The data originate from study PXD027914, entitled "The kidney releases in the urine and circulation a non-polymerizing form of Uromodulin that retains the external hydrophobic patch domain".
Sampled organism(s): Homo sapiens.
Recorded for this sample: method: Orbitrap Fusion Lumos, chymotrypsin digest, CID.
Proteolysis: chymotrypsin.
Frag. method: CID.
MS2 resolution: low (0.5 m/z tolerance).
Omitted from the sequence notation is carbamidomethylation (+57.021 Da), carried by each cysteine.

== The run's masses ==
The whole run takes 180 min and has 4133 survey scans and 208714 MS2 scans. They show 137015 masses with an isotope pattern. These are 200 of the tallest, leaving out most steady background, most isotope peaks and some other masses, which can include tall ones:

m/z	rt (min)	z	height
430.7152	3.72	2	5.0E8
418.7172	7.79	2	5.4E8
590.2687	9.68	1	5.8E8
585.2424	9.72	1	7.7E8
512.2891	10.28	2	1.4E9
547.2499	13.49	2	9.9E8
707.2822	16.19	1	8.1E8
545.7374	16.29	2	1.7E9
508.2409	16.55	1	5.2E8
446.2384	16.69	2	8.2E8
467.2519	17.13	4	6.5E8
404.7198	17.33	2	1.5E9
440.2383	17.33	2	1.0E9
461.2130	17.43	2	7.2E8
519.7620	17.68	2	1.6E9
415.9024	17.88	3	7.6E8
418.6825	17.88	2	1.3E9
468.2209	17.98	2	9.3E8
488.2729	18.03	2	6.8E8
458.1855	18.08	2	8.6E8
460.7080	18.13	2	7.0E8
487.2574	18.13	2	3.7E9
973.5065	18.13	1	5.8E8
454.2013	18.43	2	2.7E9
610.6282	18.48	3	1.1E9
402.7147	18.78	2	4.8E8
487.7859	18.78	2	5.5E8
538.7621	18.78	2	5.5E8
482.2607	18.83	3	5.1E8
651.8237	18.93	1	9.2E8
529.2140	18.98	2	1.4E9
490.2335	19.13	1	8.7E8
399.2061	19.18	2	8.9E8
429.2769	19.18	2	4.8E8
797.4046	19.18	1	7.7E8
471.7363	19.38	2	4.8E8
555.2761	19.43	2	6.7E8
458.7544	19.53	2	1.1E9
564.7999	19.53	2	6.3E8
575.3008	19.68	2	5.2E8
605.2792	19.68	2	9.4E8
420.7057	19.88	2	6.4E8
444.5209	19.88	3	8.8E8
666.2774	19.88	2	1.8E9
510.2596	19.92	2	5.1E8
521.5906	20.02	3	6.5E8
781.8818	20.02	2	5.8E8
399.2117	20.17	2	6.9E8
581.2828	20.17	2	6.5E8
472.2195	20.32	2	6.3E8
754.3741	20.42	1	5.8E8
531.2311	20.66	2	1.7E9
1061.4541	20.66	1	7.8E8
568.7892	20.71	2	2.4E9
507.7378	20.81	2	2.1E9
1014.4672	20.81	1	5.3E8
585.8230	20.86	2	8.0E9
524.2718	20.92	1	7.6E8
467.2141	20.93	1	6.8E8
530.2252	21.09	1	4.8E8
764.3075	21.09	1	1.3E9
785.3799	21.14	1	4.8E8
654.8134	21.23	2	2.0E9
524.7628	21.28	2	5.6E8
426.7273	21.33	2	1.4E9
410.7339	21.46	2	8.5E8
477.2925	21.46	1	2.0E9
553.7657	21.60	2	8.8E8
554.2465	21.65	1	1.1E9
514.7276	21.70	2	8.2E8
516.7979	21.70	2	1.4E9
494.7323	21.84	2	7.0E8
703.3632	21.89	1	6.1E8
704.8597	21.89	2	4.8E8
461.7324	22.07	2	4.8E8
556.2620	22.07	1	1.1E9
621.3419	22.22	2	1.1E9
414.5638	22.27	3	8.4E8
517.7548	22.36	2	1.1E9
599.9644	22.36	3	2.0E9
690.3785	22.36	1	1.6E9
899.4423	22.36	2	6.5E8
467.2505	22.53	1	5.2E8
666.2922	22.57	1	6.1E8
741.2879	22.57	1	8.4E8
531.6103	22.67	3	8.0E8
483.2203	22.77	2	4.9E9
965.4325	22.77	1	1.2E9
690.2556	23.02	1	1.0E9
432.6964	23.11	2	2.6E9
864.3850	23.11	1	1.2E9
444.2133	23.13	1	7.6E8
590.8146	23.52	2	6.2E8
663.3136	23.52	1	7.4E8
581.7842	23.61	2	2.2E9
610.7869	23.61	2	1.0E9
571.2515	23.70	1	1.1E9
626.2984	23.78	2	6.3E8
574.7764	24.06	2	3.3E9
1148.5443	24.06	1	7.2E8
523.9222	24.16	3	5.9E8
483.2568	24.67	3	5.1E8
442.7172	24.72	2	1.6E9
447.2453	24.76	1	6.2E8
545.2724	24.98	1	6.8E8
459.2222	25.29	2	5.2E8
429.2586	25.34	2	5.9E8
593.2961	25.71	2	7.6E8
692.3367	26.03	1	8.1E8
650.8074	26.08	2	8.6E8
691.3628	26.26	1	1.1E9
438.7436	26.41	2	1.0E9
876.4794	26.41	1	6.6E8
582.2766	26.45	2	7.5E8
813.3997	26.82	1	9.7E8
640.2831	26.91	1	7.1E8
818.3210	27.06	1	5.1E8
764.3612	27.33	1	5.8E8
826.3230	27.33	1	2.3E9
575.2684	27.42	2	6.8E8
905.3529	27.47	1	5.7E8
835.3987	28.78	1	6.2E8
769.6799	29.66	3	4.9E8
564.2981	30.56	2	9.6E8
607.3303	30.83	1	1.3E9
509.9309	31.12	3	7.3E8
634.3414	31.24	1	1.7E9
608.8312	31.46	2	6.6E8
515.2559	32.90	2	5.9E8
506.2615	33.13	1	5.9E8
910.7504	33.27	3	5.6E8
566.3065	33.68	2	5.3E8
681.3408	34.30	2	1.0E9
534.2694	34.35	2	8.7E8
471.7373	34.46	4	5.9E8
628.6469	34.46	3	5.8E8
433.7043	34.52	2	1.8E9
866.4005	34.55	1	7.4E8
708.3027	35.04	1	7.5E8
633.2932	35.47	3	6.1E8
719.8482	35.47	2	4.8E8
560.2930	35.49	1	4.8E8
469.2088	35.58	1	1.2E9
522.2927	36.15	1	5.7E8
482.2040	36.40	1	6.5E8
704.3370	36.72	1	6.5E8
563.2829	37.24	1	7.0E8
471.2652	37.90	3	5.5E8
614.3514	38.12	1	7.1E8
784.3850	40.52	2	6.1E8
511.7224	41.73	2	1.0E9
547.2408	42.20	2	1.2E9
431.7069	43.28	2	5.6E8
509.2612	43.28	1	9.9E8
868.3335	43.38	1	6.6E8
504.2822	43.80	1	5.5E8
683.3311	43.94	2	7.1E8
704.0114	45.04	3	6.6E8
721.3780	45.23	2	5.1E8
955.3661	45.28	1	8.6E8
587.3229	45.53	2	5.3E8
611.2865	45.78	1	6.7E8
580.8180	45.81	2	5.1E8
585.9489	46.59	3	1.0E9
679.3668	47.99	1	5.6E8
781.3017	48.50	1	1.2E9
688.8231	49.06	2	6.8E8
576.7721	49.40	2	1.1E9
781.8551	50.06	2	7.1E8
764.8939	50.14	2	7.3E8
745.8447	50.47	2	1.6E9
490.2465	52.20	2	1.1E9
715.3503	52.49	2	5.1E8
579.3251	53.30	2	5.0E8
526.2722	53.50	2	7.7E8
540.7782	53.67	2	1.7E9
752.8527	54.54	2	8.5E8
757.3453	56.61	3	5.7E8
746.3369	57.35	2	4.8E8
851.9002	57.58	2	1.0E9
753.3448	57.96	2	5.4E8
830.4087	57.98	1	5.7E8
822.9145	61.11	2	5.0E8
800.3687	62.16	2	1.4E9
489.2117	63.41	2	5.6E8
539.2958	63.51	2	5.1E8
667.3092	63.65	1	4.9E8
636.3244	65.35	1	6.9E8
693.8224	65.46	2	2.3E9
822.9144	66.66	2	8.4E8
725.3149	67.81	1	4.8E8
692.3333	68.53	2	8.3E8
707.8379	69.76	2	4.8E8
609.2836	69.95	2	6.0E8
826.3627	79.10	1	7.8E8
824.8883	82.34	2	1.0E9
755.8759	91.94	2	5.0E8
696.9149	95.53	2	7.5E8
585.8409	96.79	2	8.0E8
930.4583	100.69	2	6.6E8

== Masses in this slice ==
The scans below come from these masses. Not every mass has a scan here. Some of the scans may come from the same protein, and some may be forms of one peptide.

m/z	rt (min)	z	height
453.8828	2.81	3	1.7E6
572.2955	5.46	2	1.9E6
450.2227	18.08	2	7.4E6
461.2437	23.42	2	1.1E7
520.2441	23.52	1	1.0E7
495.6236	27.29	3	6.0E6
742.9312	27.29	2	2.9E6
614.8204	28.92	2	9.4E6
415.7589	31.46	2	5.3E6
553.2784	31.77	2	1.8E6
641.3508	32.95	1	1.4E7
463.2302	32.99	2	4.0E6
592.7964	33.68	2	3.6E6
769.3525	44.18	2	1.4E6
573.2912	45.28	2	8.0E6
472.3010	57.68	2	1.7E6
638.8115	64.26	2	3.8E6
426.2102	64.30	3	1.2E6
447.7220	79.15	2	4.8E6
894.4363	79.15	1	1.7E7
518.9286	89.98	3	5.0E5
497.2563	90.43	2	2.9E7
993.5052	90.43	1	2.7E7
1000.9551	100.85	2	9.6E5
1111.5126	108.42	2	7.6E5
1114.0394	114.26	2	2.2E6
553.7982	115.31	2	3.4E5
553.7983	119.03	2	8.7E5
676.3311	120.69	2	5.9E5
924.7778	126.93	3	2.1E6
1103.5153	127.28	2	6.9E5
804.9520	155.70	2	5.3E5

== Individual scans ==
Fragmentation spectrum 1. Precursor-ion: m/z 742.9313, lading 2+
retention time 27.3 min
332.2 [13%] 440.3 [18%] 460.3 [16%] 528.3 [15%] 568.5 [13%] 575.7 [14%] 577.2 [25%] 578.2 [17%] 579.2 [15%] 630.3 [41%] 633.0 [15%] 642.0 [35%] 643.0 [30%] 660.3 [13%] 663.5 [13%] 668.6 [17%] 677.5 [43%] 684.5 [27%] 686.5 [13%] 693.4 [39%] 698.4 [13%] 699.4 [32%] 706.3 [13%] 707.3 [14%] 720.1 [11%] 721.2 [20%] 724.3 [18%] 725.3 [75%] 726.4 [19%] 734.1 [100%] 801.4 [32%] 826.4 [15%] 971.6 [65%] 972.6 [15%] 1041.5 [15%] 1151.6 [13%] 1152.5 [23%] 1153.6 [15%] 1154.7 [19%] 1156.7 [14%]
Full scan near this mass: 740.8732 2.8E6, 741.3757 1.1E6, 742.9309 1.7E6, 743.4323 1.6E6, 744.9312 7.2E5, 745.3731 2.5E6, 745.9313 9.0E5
Labelled peaks:
801.4 → y8
971.6 → y10 +GI
1156.7 → y12 +GK
693.4 → y15++ +TGA
684.5 → b8
1154.7 → b13
642.0 → b14++ +Q
677.5 → b15++ +A
724.3 → b9-NH3
734.1 → p-H2O++
972.6 → y10 iso1
Leading candidate: VTGAGKGIGRGTVQAL (99%)

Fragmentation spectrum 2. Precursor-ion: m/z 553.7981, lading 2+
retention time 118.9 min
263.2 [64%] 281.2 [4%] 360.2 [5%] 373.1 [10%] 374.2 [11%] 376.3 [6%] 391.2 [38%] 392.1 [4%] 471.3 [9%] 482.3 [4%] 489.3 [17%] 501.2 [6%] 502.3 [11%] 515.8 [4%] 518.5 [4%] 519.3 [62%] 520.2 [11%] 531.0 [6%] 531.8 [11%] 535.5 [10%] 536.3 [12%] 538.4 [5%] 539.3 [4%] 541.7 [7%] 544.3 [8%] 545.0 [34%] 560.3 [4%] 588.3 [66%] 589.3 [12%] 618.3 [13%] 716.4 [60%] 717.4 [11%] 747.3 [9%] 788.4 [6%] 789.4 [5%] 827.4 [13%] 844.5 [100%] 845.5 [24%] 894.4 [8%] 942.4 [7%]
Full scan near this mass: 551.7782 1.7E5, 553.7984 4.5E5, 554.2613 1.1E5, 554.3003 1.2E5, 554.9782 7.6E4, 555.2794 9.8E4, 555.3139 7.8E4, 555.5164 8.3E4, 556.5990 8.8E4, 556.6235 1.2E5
Labelled peaks:
263.2 → y2 +PF
391.2 → y3 +Q
519.3 → y4 +Q
618.3 → y5 +V
747.3 → y6 +E
894.4 → y7 +F
360.2 → b3 +LVF
489.3 → b4 +E
588.3 → b5 +V
716.4 → b6 +Q
844.5 → b7 +Q
373.1 → y3-H2O
374.2 → y3-NH3
501.2 → y4-H2O
502.3 → y4-NH3
471.3 → b4-H2O
827.4 → b7-NH3
560.3 → a5
545.0 → p-H2O++
392.1 → y3 iso1
520.2 → y4 iso1
589.3 → b5 iso1
717.4 → b6 iso1
845.5 → b7 iso1
Leading candidate: LVFEVQQPF (99%)

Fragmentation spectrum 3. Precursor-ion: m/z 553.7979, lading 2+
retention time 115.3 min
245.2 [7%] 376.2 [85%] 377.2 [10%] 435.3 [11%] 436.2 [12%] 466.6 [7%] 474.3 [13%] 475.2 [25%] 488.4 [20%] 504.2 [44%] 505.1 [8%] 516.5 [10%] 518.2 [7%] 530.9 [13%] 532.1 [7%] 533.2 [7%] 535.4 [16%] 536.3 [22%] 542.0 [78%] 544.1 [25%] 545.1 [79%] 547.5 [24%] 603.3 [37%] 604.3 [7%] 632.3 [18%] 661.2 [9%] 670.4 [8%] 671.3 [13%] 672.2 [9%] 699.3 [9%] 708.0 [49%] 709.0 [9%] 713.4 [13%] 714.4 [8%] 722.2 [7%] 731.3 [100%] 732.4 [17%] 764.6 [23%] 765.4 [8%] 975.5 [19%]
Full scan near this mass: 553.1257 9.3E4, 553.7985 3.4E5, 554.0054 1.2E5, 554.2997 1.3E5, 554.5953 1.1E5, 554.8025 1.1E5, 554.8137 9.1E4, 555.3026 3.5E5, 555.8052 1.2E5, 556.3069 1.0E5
Labelled peaks:
376.2 → y3 +PFL
504.2 → y4 +Q
632.3 → y5 +Q
475.2 → b4
603.3 → b5 +Q
975.5 → b8 +QPF
713.4 → b6-H2O or y6-H2O
731.3 → y6 or b6
545.1 → p-H2O++
377.2 → y3 iso1
505.1 → y4 iso1
604.3 → b5 iso1
Leading candidate: VFEVQQPFL (99%)

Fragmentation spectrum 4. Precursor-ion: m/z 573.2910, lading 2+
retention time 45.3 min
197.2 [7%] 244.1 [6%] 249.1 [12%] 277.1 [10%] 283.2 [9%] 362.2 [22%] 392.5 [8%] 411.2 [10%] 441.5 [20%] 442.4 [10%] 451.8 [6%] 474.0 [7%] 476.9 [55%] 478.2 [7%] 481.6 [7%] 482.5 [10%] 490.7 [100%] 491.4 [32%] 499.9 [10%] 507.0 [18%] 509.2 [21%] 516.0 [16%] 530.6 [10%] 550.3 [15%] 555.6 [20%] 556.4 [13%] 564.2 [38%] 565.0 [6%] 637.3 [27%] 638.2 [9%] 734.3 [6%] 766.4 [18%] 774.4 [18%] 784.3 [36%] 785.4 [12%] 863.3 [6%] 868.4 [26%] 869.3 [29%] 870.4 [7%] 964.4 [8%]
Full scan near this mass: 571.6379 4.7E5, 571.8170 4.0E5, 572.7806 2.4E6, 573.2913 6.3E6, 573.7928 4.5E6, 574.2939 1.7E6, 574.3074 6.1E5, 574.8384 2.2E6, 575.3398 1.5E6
Labelled peaks:
362.2 → y3 +PVF
774.4 → y6 +HKF
451.8 → y7++ +Q
516.0 → y8++ +Q
244.1 → b2 +DQ
784.3 → b6
441.5 → b7++ +P
490.7 → b8++ +V
766.4 → b6-H2O
863.3 → b7-H2O
509.2 → b4 or y4
637.3 → b5 or y5
564.2 → p-H2O++
785.4 → b6 iso1
Leading candidate: DQQHKFPVF (99%)

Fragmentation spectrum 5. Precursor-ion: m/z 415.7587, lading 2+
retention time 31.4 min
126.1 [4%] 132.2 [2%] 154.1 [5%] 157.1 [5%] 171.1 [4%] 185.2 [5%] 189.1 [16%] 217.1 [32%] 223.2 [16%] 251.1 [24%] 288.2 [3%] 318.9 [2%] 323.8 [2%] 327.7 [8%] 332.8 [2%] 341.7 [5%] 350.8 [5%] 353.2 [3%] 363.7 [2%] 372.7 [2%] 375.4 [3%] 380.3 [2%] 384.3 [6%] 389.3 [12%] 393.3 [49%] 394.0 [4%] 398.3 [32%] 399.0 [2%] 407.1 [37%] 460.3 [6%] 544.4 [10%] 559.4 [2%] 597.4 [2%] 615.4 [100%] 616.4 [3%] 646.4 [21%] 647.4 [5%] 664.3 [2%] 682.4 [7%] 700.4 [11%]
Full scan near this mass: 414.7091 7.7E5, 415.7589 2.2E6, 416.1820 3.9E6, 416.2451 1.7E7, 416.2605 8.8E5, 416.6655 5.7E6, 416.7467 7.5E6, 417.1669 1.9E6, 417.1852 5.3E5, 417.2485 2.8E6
Labelled peaks:
132.2 → y1 +L
389.3 → y3 +RT
460.3 → y4 +A
559.4 → y5 +V
646.4 → y6 +S
323.8 → y6++
185.2 → b2 +AI
353.2 → b4-H2O
682.4 → b7-NH3
157.1 → a2
407.1 → p-H2O++
647.4 → y6 iso1
Leading candidate: AISVARTL (99%)

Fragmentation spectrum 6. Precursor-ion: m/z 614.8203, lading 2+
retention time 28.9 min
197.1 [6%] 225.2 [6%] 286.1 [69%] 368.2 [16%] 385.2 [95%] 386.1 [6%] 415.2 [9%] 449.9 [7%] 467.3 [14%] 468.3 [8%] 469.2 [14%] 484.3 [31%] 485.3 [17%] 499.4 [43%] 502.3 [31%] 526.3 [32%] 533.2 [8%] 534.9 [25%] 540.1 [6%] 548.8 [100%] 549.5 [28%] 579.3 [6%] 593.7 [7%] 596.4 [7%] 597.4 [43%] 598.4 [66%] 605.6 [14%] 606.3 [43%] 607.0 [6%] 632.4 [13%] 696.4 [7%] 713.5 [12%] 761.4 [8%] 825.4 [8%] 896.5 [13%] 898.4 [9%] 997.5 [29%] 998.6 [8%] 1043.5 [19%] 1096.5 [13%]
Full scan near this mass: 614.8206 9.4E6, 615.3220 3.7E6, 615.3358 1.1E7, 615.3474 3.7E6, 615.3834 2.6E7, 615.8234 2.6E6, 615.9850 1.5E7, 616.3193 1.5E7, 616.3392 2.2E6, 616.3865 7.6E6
Labelled peaks:
468.3 → y4
597.4 → y5 +E
696.4 → y6 +V
825.4 → y7 +E
896.5 → y8 +A
1043.5 → y9 +F
533.2 → b5
632.4 → b6 +V
761.4 → b7 +E
898.4 → b8 +H
449.9 → b8++
997.5 → b9 +V
499.4 → b9++
1096.5 → b10 +V
548.8 → b10++
579.3 → y5-H2O
606.3 → p-H2O++
998.6 → b9 iso1
Leading candidate: GKFAEVEHVVN (99%)

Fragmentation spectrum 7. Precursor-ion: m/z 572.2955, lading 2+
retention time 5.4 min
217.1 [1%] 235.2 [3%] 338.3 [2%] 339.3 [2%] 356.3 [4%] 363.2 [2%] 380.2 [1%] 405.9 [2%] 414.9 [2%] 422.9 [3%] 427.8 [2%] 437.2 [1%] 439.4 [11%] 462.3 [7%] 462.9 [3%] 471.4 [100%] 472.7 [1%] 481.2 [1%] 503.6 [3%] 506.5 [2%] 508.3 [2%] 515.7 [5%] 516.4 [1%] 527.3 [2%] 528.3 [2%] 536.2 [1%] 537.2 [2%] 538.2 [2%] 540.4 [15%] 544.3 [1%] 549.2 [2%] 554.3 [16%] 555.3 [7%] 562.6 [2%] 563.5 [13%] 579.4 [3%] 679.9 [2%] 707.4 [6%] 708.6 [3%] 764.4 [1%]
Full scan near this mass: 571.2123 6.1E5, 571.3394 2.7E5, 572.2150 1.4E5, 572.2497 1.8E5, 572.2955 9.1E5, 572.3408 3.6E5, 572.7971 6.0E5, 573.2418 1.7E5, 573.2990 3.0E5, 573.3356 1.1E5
Labelled peaks:
579.4 → y5
707.4 → y6 +K
422.9 → y7++ +H
471.4 → y8++ +P
563.5 → p-H2O++
708.6 → y6 iso1
Leading candidate: SDPHKAKTM(ox)L (99%)

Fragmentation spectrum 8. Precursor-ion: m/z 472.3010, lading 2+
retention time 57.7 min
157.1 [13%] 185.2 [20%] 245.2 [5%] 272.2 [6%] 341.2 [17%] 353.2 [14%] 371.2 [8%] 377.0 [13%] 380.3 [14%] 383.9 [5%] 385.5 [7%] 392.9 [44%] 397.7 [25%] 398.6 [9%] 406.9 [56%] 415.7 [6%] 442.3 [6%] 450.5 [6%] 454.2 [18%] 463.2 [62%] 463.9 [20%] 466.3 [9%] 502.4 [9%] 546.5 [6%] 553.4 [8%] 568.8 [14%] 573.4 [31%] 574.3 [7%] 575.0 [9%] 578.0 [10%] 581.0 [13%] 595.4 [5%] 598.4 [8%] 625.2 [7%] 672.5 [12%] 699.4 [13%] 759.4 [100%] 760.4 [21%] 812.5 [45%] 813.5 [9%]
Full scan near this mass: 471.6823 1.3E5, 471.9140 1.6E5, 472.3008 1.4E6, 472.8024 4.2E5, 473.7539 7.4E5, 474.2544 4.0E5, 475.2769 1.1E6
Relative to scan 5, this peptide measures about 113.08 Da heavier. Shared peaks include that scan's b2. Shifted by that mass: that scan's y1 to 245.2 (y2 here), y3 to 502.4 (y4 here), y4 to 573.4 (y5 here), y5 to 672.5 (y6 here), y6 to 759.4 (y7 here).
Labelled peaks:
245.2 → y2 +LL
502.4 → y4 +RT
573.4 → y5 +A
672.5 → y6 +V
759.4 → y7 +S
380.3 → y7++
185.2 → b2 +AI
272.2 → b3 +S
371.2 → b4 +V
442.3 → b5 +A
598.4 → b6 +R
699.4 → b7 +T
812.5 → b8 +L
406.9 → b8++
353.2 → b4-H2O
157.1 → a2
463.2 → p-H2O++
574.3 → y5 iso1
760.4 → y7 iso1
813.5 → b8 iso1
Leading candidate: AISVARTLL (99%)

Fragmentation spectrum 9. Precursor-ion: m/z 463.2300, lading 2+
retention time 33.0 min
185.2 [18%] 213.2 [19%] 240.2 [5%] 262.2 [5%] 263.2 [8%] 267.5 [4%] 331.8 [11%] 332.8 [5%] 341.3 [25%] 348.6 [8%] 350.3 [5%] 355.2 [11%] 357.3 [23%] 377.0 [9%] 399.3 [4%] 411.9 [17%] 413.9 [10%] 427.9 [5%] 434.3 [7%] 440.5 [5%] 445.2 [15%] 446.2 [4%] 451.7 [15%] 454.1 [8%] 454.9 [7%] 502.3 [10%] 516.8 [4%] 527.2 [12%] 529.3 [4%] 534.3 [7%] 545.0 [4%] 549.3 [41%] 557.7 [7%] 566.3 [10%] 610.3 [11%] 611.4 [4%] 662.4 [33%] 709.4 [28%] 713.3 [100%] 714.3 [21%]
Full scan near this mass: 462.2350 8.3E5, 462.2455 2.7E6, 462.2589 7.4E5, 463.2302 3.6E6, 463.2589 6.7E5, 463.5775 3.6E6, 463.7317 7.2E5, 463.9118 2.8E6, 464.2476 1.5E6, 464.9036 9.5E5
Labelled peaks:
527.2 → y4
713.3 → y5 +W
357.3 → y5++
413.9 → y6++ +L
213.2 → b2 +VL
399.3 → b3 +W
185.2 → a2
454.1 → p-H2O++
714.3 → y5 iso1
Leading candidate: VLWDQQH (98%)

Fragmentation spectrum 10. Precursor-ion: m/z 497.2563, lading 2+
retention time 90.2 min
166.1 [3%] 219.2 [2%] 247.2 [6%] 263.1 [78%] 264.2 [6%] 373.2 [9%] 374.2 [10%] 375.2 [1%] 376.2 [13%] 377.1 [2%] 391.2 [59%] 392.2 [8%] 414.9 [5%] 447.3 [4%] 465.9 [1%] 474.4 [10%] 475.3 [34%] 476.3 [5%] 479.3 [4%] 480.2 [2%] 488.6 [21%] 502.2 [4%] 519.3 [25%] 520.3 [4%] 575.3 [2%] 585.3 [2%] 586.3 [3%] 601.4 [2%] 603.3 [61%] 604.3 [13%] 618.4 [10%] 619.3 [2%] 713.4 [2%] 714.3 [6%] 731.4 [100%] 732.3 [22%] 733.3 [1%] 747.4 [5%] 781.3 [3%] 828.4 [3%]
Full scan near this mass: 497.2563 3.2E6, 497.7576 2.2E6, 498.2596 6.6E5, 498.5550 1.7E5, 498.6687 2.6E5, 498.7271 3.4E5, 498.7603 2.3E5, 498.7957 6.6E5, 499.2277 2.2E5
Relative to scan 3, the neutral mass is about 113.08 Da lighter. Recurring here: that scan's b4 and b5. Moved by the same mass: that scan's y3 to 263.1 (y2 here), y4 to 391.2 (y3 here), y5 to 519.3 (y4 here).
Labelled peaks:
166.1 → y1 +F
263.1 → y2 +P
391.2 → y3 +Q
519.3 → y4 +Q
618.4 → y5 +V
747.4 → y6 +E
247.2 → b2 +VF
376.2 → b3 +E
475.3 → b4 +V
603.3 → b5 +Q
731.4 → b6 +Q
828.4 → b7 +P
373.2 → y3-H2O
374.2 → y3-NH3
502.2 → y4-NH3
585.3 → b5-H2O
586.3 → b5-NH3
713.4 → b6-H2O
714.3 → b6-NH3
219.2 → a2
447.3 → a4
375.2 → y3-NH3 iso1
377.1 → b3 iso1
392.2 → y3 iso1
476.3 → b4 iso1
520.3 → y4 iso1
604.3 → b5 iso1
619.3 → y5 iso1
732.3 → b6 iso1
Leading candidate: VFEVQQPF (99%)

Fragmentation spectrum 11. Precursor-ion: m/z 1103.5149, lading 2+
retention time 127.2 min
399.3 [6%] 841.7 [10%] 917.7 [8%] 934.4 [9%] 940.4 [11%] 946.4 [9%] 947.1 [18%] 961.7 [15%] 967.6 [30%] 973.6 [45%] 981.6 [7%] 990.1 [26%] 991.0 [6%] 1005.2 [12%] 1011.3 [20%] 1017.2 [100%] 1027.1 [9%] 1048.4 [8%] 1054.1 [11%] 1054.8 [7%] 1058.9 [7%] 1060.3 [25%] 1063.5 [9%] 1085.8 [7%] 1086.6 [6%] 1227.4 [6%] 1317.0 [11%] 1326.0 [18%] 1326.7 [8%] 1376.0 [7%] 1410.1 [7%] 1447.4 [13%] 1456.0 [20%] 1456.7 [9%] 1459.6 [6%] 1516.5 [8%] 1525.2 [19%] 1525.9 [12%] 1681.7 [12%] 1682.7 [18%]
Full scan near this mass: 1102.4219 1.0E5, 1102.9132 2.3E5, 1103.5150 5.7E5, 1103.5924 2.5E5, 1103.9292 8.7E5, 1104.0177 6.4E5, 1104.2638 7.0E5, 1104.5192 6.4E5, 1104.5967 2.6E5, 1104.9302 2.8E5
Labelled peaks:
1227.4 → y10
1681.7 → y14
841.7 → y14++
946.4 → y16++ +PL
990.1 → y17++ +S
Leading candidate: LNSPLPDEIDENSMEDIKF (60%)

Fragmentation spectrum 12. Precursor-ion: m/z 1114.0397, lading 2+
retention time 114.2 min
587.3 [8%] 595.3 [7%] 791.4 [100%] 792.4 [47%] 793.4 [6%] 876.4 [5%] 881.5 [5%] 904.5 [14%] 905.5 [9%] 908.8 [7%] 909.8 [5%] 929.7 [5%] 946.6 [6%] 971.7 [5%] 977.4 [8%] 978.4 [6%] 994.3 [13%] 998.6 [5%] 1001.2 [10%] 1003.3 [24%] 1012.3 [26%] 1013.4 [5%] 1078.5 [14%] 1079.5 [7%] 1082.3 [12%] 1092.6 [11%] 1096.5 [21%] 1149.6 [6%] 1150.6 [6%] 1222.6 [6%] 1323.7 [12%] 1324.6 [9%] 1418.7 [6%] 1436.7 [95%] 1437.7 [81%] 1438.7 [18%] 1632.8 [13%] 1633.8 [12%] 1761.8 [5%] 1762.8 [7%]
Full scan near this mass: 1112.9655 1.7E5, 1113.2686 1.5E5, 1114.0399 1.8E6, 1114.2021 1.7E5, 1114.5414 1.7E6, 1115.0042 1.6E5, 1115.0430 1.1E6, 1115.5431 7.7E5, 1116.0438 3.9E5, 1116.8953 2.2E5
Labelled peaks:
595.3 → y5
791.4 → y7 +PV
904.5 → y8 +L
1092.6 → y10 +ST
1149.6 → y11 +G
1001.2 → y19++
876.4 → b8
977.4 → b9 +T
1078.5 → b10 +T
1222.6 → b12 +GS
1323.7 → b13 +T
1436.7 → b14 +L
1632.8 → b16 +PV
1761.8 → b17 +E
881.5 → b17++
1012.3 → b20++ +GGF
1418.7 → b14-H2O
792.4 → y7 iso1
905.5 → y8 iso1
978.4 → b9 iso1
1079.5 → b10 iso1
1324.6 → b13 iso1
1437.7 → b14 iso1
1633.8 → b16 iso1
1762.8 → b17 iso1
Leading candidate: LLSDRSGM(ox)TTGSTLPVEGGFW (99%)

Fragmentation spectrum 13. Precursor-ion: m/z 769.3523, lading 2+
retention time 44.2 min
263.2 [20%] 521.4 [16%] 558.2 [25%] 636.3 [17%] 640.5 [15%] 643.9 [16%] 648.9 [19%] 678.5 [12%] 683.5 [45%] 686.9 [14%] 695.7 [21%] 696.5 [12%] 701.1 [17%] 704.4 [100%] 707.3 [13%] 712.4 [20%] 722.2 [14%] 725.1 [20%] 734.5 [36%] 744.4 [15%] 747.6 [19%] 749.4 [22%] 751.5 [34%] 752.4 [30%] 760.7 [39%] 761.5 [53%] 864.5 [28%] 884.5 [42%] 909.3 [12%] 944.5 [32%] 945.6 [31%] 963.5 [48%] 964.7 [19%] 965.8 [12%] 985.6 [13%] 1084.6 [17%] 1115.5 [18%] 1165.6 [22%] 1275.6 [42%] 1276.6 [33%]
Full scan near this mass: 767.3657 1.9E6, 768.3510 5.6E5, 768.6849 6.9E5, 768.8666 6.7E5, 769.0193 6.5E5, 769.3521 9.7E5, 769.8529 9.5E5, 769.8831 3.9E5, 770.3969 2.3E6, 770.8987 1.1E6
Labelled peaks:
263.2 → y2 +PF
707.3 → y6
558.2 → b6
744.4 → b8 +GE
944.5 → b10 +SI
1115.5 → b12 +GN
1275.6 → b13 +C
686.9 → b14++ +P
760.7 → p-H2O++
1276.6 → b13 iso1
Leading candidate: VKAGSDGESIGNCPF (99%)

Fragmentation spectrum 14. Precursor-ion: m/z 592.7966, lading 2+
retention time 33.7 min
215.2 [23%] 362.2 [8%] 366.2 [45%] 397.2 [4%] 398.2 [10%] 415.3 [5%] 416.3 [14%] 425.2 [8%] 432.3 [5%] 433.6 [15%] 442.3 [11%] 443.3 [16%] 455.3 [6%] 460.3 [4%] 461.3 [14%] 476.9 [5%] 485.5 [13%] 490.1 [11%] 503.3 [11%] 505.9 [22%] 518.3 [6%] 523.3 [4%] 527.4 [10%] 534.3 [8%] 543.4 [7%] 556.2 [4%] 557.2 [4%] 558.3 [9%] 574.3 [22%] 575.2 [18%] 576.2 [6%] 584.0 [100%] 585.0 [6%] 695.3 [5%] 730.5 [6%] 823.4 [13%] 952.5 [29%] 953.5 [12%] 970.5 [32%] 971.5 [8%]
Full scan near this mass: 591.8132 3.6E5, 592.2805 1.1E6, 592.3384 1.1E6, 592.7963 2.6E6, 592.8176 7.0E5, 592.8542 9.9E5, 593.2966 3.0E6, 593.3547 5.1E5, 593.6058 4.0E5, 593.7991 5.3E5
Labelled peaks:
215.2 → y2 +PV
362.2 → y3 +F
442.3 → y7++
558.3 → b4
695.3 → b5 +H
823.4 → b6 +K
970.5 → b7 +F
534.3 → b8++ +P
952.5 → b7-H2O
584.0 → p-H2O++
971.5 → b7 iso1
Leading candidate: WDQQHKFPV (99%)

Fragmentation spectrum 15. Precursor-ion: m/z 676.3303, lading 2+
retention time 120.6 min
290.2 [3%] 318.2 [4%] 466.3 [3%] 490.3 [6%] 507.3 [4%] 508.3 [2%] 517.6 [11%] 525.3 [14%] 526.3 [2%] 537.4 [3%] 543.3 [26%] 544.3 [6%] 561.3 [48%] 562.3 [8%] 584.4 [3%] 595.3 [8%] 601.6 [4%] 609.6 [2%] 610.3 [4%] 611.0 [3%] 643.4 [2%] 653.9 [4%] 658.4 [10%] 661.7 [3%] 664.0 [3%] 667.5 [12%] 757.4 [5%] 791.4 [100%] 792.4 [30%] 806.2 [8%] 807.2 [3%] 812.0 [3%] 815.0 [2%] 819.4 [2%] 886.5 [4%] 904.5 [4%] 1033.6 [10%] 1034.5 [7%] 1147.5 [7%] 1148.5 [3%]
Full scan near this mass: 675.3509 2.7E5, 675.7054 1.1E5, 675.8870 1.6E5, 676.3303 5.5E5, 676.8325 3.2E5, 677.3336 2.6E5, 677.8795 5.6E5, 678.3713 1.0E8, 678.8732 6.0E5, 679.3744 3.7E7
Compared with scan 12, this peptide measures about 875.42 Da lighter. The peaks in common include that scan's y5, y7 and y8. Moved by the same mass: scan 12's b14 to 561.3 (b6 here), b16 to 757.4 (b8 here).
Labelled peaks:
466.3 → y4
595.3 → y5 +E
791.4 → y7 +PV
904.5 → y8 +L
561.3 → b6
658.4 → b7 +P
757.4 → b8 +V
1147.5 → b12
543.3 → b6-H2O
667.5 → p-H2O++
544.3 → b6-H2O iso1
562.3 → b6 iso1
792.4 → y7 iso1
1148.5 → b12 iso1
Leading candidate: TTGSTLPVEGGFW (99%)

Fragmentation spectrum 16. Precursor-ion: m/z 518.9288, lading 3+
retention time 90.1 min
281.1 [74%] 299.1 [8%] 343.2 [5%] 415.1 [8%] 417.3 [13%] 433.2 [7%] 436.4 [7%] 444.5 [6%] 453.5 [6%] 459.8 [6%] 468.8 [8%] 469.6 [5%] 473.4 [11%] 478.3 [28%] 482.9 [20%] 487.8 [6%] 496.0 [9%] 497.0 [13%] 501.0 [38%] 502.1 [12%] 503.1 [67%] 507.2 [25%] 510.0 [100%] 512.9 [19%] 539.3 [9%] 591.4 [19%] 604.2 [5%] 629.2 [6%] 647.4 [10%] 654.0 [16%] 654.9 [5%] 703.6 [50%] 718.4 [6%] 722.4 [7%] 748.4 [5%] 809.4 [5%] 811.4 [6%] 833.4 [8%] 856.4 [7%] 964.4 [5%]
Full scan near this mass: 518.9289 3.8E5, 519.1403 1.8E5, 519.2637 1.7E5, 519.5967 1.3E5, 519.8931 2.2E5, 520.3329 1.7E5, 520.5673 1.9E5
Labelled peaks:
478.3 → y4
591.4 → y5 +L
722.4 → y6 +M
718.4 → b7
833.4 → b8 +D
417.3 → b8++
964.4 → b9 +M
482.9 → b9++
539.3 → b10++ +L
654.0 → b12++ +TK
703.6 → b13++ +V
512.9 → p-H2O+++
Leading candidate: CSTKGALDMLTKVM (99%)

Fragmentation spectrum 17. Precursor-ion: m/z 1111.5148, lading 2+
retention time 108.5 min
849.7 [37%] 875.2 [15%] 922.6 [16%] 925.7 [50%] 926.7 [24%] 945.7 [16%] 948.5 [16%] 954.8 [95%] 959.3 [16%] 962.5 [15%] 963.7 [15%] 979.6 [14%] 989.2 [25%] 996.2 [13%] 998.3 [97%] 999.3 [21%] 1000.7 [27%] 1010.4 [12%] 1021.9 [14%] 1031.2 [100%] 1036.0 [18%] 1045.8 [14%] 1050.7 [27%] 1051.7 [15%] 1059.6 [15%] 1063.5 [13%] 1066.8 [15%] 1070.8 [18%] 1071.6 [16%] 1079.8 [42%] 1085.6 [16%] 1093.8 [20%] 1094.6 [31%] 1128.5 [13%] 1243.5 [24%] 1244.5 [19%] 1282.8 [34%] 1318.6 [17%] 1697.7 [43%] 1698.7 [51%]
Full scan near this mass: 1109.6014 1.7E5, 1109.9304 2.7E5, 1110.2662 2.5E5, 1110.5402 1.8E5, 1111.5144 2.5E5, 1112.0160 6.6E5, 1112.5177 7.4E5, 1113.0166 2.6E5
Labelled peaks:
1128.5 → y9
1243.5 → y10 +D
1697.7 → y14
849.7 → y14++
954.8 → y16++ +PL
998.3 → y17++ +S
979.6 → b9
1094.6 → b10 +D
962.5 → b9-NH3
1244.5 → y10 iso1
1698.7 → y14 iso1
Leading candidate: LNSPLPDEIDENSM(ox)EDIKF (90%)

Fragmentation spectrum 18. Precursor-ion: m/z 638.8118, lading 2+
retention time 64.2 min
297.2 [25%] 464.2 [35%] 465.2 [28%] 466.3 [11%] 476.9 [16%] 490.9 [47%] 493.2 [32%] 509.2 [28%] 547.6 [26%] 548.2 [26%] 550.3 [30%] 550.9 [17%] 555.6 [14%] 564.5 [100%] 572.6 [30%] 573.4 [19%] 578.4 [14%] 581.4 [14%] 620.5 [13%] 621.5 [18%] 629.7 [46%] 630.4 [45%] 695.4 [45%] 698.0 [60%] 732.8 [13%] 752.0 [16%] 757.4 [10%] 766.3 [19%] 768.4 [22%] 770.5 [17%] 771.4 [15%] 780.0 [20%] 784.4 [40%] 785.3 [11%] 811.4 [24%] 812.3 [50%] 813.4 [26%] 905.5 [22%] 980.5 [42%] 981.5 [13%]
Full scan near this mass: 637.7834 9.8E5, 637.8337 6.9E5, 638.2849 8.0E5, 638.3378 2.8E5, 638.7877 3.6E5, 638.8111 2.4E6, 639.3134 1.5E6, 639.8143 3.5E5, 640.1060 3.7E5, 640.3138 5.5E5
Compared with scan 4, this peptide measures about 131.04 Da heavier. Shared peaks include that scan's b6 and b8++. Shifted by that mass, divided by the ion's charge: that scan's y3 to 493.2 (y4 here), y6 to 905.5 (y7 here), y8++ to 581.4 (y9++ here).
Labelled peaks:
297.2 → y2 +FM
493.2 → y4 +PV
768.4 → y6 +KF
905.5 → y7 +H
581.4 → y9++ +QQ
509.2 → b4
784.4 → b6 +KF
980.5 → b8 +PV
490.9 → b8++
564.5 → b9++ +F
766.3 → b6-H2O
629.7 → p-H2O++
785.3 → b6 iso1
981.5 → b8 iso1
Leading candidate: DQQHKFPVFM (99%)

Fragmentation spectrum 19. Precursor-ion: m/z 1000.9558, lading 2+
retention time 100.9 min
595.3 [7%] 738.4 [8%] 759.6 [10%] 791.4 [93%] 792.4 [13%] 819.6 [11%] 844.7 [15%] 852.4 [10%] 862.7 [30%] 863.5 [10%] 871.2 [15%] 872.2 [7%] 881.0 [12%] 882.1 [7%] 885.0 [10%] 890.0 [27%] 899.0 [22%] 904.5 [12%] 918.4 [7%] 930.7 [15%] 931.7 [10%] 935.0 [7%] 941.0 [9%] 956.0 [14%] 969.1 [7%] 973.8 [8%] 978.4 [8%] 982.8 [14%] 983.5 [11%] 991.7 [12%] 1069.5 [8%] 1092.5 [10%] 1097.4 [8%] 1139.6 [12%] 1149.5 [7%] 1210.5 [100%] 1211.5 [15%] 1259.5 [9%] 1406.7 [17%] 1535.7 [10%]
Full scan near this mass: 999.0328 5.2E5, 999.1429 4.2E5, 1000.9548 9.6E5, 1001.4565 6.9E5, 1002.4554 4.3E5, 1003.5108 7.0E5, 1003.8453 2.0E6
Relative to scan 12, the neutral mass is about 226.17 Da lighter. Shared peaks include scan 12's y5, y7, y8, y10 and y11. Moved by the same mass: that scan's b10 to 852.4 (b8 here), b13 to 1097.4 (b11 here), b14 to 1210.5 (b12 here), b16 to 1406.7 (b14 here), b17 to 1535.7 (b15 here).
Labelled peaks:
595.3 → y5
791.4 → y7 +PV
904.5 → y8 +L
1092.5 → y10 +ST
1149.5 → y11 +G
852.4 → b8
1097.4 → b11 +GST
1210.5 → b12 +L
1406.7 → b14 +PV
1535.7 → b15 +E
899.0 → b18++ +GGF
978.4 → b10-H2O
1069.5 → a11
792.4 → y7 iso1
1211.5 → b12 iso1
Leading candidate: SDRSGM(ox)TTGSTLPVEGGFW (90%)

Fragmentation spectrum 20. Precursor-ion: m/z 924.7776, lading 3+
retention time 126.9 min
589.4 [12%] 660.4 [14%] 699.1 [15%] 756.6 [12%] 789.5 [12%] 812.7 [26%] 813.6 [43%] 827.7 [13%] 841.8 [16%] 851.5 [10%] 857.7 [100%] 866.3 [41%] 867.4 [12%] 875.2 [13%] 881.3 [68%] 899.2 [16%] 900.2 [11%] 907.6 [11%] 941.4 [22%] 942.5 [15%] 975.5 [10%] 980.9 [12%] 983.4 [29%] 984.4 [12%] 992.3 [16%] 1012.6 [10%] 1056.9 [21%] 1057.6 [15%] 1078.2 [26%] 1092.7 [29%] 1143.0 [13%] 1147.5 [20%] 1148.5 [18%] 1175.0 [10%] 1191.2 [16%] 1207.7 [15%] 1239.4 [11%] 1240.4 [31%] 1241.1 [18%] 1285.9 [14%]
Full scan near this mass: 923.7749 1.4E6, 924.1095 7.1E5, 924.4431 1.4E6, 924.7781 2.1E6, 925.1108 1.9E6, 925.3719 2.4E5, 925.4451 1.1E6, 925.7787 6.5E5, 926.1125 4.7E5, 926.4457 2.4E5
Labelled peaks:
589.4 → y5
660.4 → y6 +A
789.5 → y7 +E
975.5 → y8 +W
1147.5 → y10 +GD
941.4 → b8
756.6 → b13++
899.2 → b16++ +LGD
992.3 → b17++ +W
942.5 → b8 iso1
Leading candidate: VRECPGIEPVCVDLGDWEATERAL as its M+1 isotope (99%)

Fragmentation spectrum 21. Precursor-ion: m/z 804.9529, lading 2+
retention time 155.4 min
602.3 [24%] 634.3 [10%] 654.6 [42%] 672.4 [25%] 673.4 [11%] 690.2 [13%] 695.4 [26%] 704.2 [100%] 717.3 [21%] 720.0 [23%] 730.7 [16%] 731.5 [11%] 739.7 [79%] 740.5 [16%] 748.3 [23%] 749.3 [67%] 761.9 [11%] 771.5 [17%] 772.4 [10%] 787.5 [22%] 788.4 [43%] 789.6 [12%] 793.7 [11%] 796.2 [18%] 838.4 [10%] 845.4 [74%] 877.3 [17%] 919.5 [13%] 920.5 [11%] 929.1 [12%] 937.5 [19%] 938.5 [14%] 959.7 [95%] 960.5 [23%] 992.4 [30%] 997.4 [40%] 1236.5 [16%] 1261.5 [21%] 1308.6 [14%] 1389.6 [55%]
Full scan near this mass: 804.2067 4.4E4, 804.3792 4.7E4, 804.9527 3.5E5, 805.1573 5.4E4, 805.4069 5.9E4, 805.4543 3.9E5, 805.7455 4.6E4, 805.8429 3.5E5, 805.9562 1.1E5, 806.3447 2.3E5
Labelled peaks:
672.4 → y7
771.5 → y8 +V
997.4 → y10 +LL
1308.6 → y13 +PVD
838.4 → b9
937.5 → b10 +V
1236.5 → b13 +NNA
919.5 → b10-H2O
796.2 → p-H2O++
673.4 → y7 iso1
772.4 → y8 iso1
938.5 → b10 iso1
Leading candidate: GSVGPVDLLVNNAAVAL (90%)

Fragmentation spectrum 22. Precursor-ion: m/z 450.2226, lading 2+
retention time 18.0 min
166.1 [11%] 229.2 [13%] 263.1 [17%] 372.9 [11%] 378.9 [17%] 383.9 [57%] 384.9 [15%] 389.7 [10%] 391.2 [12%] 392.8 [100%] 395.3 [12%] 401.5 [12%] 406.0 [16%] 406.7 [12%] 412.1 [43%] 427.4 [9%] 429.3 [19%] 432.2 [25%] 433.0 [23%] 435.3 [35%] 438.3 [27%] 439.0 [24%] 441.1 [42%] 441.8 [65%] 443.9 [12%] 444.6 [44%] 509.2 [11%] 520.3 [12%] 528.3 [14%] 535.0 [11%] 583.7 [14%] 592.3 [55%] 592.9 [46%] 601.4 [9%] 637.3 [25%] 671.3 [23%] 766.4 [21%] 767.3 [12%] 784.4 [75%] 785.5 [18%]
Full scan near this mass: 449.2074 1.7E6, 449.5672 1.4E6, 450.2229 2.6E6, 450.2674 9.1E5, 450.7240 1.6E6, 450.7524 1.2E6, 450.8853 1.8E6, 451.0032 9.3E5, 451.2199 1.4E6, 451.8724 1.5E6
Relative to scan 18, the neutral mass is about 377.18 Da lighter. Recurring here: that scan's b4. Moved by the same mass: that scan's y6 to 391.2 (y3 here), y7 to 528.3 (y4 here).
Labelled peaks:
263.1 → y2 +FP
391.2 → y3 +K
528.3 → y4 +H
784.4 → y6 +QQ
509.2 → b4
637.3 → b5 +K
766.4 → b6-H2O
392.8 → y6++ or b6++
441.1 → p-H2O++
785.5 → y6 iso1
Leading candidate: DQQHKFP (75%)

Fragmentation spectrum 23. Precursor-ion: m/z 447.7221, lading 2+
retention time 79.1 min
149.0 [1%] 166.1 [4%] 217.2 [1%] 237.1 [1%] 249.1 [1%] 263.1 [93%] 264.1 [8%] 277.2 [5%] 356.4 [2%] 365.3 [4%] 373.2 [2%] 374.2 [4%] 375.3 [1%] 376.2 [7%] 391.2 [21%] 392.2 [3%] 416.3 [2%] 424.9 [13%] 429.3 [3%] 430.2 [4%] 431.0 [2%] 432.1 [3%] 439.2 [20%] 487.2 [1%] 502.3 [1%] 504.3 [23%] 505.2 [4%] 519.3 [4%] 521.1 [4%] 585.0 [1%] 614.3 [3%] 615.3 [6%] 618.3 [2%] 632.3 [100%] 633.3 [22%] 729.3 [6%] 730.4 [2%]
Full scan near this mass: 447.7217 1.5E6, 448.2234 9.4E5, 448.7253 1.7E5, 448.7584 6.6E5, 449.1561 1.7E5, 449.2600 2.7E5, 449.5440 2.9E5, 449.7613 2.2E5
Against scan 10, the neutral mass is about 99.07 Da lighter. The peaks in common include that scan's y1, y2, y3 and y4. Moved by the same mass: that scan's b3 to 277.2 (b2 here), b4 to 376.2 (b3 here), b5 to 504.3 (b4 here), b6 to 632.3 (b5 here).
Labelled peaks:
166.1 → y1 +F
263.1 → y2 +P
391.2 → y3 +Q
519.3 → y4 +Q
277.2 → b2 +FE
376.2 → b3 +V
504.3 → b4 +Q
632.3 → b5 +Q
373.2 → y3-H2O
374.2 → y3-NH3
614.3 → b5-H2O
615.3 → b5-NH3
249.1 → a2
375.3 → y3-NH3 iso1
392.2 → y3 iso1
505.2 → b4 iso1
633.3 → b5 iso1
Leading candidate: FEVQQPF (99%)

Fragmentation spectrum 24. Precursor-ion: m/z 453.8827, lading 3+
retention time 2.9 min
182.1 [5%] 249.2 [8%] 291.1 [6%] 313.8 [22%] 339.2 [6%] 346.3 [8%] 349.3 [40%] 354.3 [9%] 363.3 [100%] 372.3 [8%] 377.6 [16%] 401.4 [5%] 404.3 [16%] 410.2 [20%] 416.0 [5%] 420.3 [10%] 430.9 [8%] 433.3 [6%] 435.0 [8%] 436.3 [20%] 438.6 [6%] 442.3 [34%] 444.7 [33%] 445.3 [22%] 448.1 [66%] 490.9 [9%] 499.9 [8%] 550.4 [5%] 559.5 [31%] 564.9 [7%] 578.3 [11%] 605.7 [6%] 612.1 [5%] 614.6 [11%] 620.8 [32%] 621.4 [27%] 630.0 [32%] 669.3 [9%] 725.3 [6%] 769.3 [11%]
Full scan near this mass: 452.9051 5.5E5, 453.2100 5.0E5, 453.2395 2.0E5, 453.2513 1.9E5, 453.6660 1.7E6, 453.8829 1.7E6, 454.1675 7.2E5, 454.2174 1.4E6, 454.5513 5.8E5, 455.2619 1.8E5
Labelled peaks: no assignments
Leading candidate: none found

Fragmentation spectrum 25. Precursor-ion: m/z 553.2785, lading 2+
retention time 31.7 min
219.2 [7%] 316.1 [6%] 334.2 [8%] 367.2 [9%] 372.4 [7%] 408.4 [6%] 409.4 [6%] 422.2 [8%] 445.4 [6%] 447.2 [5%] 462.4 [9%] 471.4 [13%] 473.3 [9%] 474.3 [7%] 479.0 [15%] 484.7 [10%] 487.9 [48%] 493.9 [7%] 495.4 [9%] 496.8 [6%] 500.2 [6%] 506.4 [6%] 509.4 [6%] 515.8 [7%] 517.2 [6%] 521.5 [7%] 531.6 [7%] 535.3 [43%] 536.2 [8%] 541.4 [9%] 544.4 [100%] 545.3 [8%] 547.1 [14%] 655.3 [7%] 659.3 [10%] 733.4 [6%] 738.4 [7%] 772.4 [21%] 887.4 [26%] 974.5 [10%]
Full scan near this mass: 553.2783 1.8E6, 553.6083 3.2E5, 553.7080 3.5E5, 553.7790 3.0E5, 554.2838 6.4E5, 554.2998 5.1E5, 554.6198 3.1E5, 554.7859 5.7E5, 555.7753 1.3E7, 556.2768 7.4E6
Labelled peaks:
219.2 → y2 +SL
334.2 → y3 +D
447.2 → y4 +L
473.3 → b4
659.3 → b6 +AD
772.4 → b7 +L
887.4 → b8 +D
974.5 → b9 +S
487.9 → b9++
316.1 → y3-H2O
445.4 → a4
Leading candidate: SRTQADLDSL (99%)

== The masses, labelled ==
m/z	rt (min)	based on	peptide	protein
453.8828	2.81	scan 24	not assigned	-
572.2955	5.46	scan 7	SDPHKAKTM(ox)L	DCXR
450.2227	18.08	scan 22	DQQHKFP (uncertain)	SERPING1, if the peptide is right
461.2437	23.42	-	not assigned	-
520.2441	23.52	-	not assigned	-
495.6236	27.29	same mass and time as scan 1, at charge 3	VTGAGKGIGRGTVQAL	DCXR
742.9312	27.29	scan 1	VTGAGKGIGRGTVQAL	DCXR
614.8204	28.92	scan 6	GKFAEVEHVVN	DCXR
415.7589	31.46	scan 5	AISVARTL	SERPING1
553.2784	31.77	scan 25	SRTQADLDSL	DCXR
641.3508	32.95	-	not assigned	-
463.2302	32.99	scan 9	VLWDQQH	SERPING1
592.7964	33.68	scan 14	WDQQHKFPV	SERPING1
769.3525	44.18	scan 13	VKAGSDGESIGNCPF	CLIC4 (or a close relative)
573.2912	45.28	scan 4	DQQHKFPVF	SERPING1
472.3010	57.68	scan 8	AISVARTLL	SERPING1
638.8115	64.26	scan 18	DQQHKFPVFM	SERPING1
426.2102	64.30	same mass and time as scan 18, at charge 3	DQQHKFPVFM	SERPING1
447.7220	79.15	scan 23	FEVQQPF	SERPING1
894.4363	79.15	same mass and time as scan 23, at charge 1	FEVQQPF	SERPING1
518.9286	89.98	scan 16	CSTKGALDMLTKVM	DCXR
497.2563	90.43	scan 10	VFEVQQPF	SERPING1
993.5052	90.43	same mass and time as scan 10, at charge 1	VFEVQQPF	SERPING1
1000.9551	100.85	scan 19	SDRSGM(ox)TTGSTLPVEGGFW	DCXR
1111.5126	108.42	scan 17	LNSPLPDEIDENSM(ox)EDIKF	CLIC4
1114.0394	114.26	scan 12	LLSDRSGM(ox)TTGSTLPVEGGFW	DCXR
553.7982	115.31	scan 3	VFEVQQPFL	SERPING1
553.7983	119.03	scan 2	LVFEVQQPF	SERPING1
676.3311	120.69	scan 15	TTGSTLPVEGGFW	DCXR
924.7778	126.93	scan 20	VRECPGIEPVCVDLGDWEATERAL as its M+1 isotope	DCXR
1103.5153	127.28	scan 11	LNSPLPDEIDENSMEDIKF (uncertain)	CLIC4, if the peptide is right
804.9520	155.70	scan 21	GSVGPVDLLVNNAAVAL	DCXR

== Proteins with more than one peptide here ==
- Scans 1, 6, 7, 12, 15, 16, 19, 20, 21 and 25: 10 peptides of L-xylulose reductase (DCXR, Q7Z4W1). These scans cover residues 12-27, 38-88, 150-163, 192-201, 207-217 and 222-242 of its 244 residues.
- Scans 2, 3, 4, 5, 8, 9, 10, 14, 18 and 23: 10 peptides of Plasma protease C1 inhibitor (SERPING1, P05155). These scans cover residues 461-478 and 480-492 of its 500 residues. Scan 22 may belong here too.
- Scans 13 and 17: 2 peptides of Chloride intracellular channel protein 4 (CLIC4, Q9Y696). These scans cover residues 23-37 and 155-173 of its 253 residues. 1 of the peptides could also come from a close relative. Scan 11 may belong here too.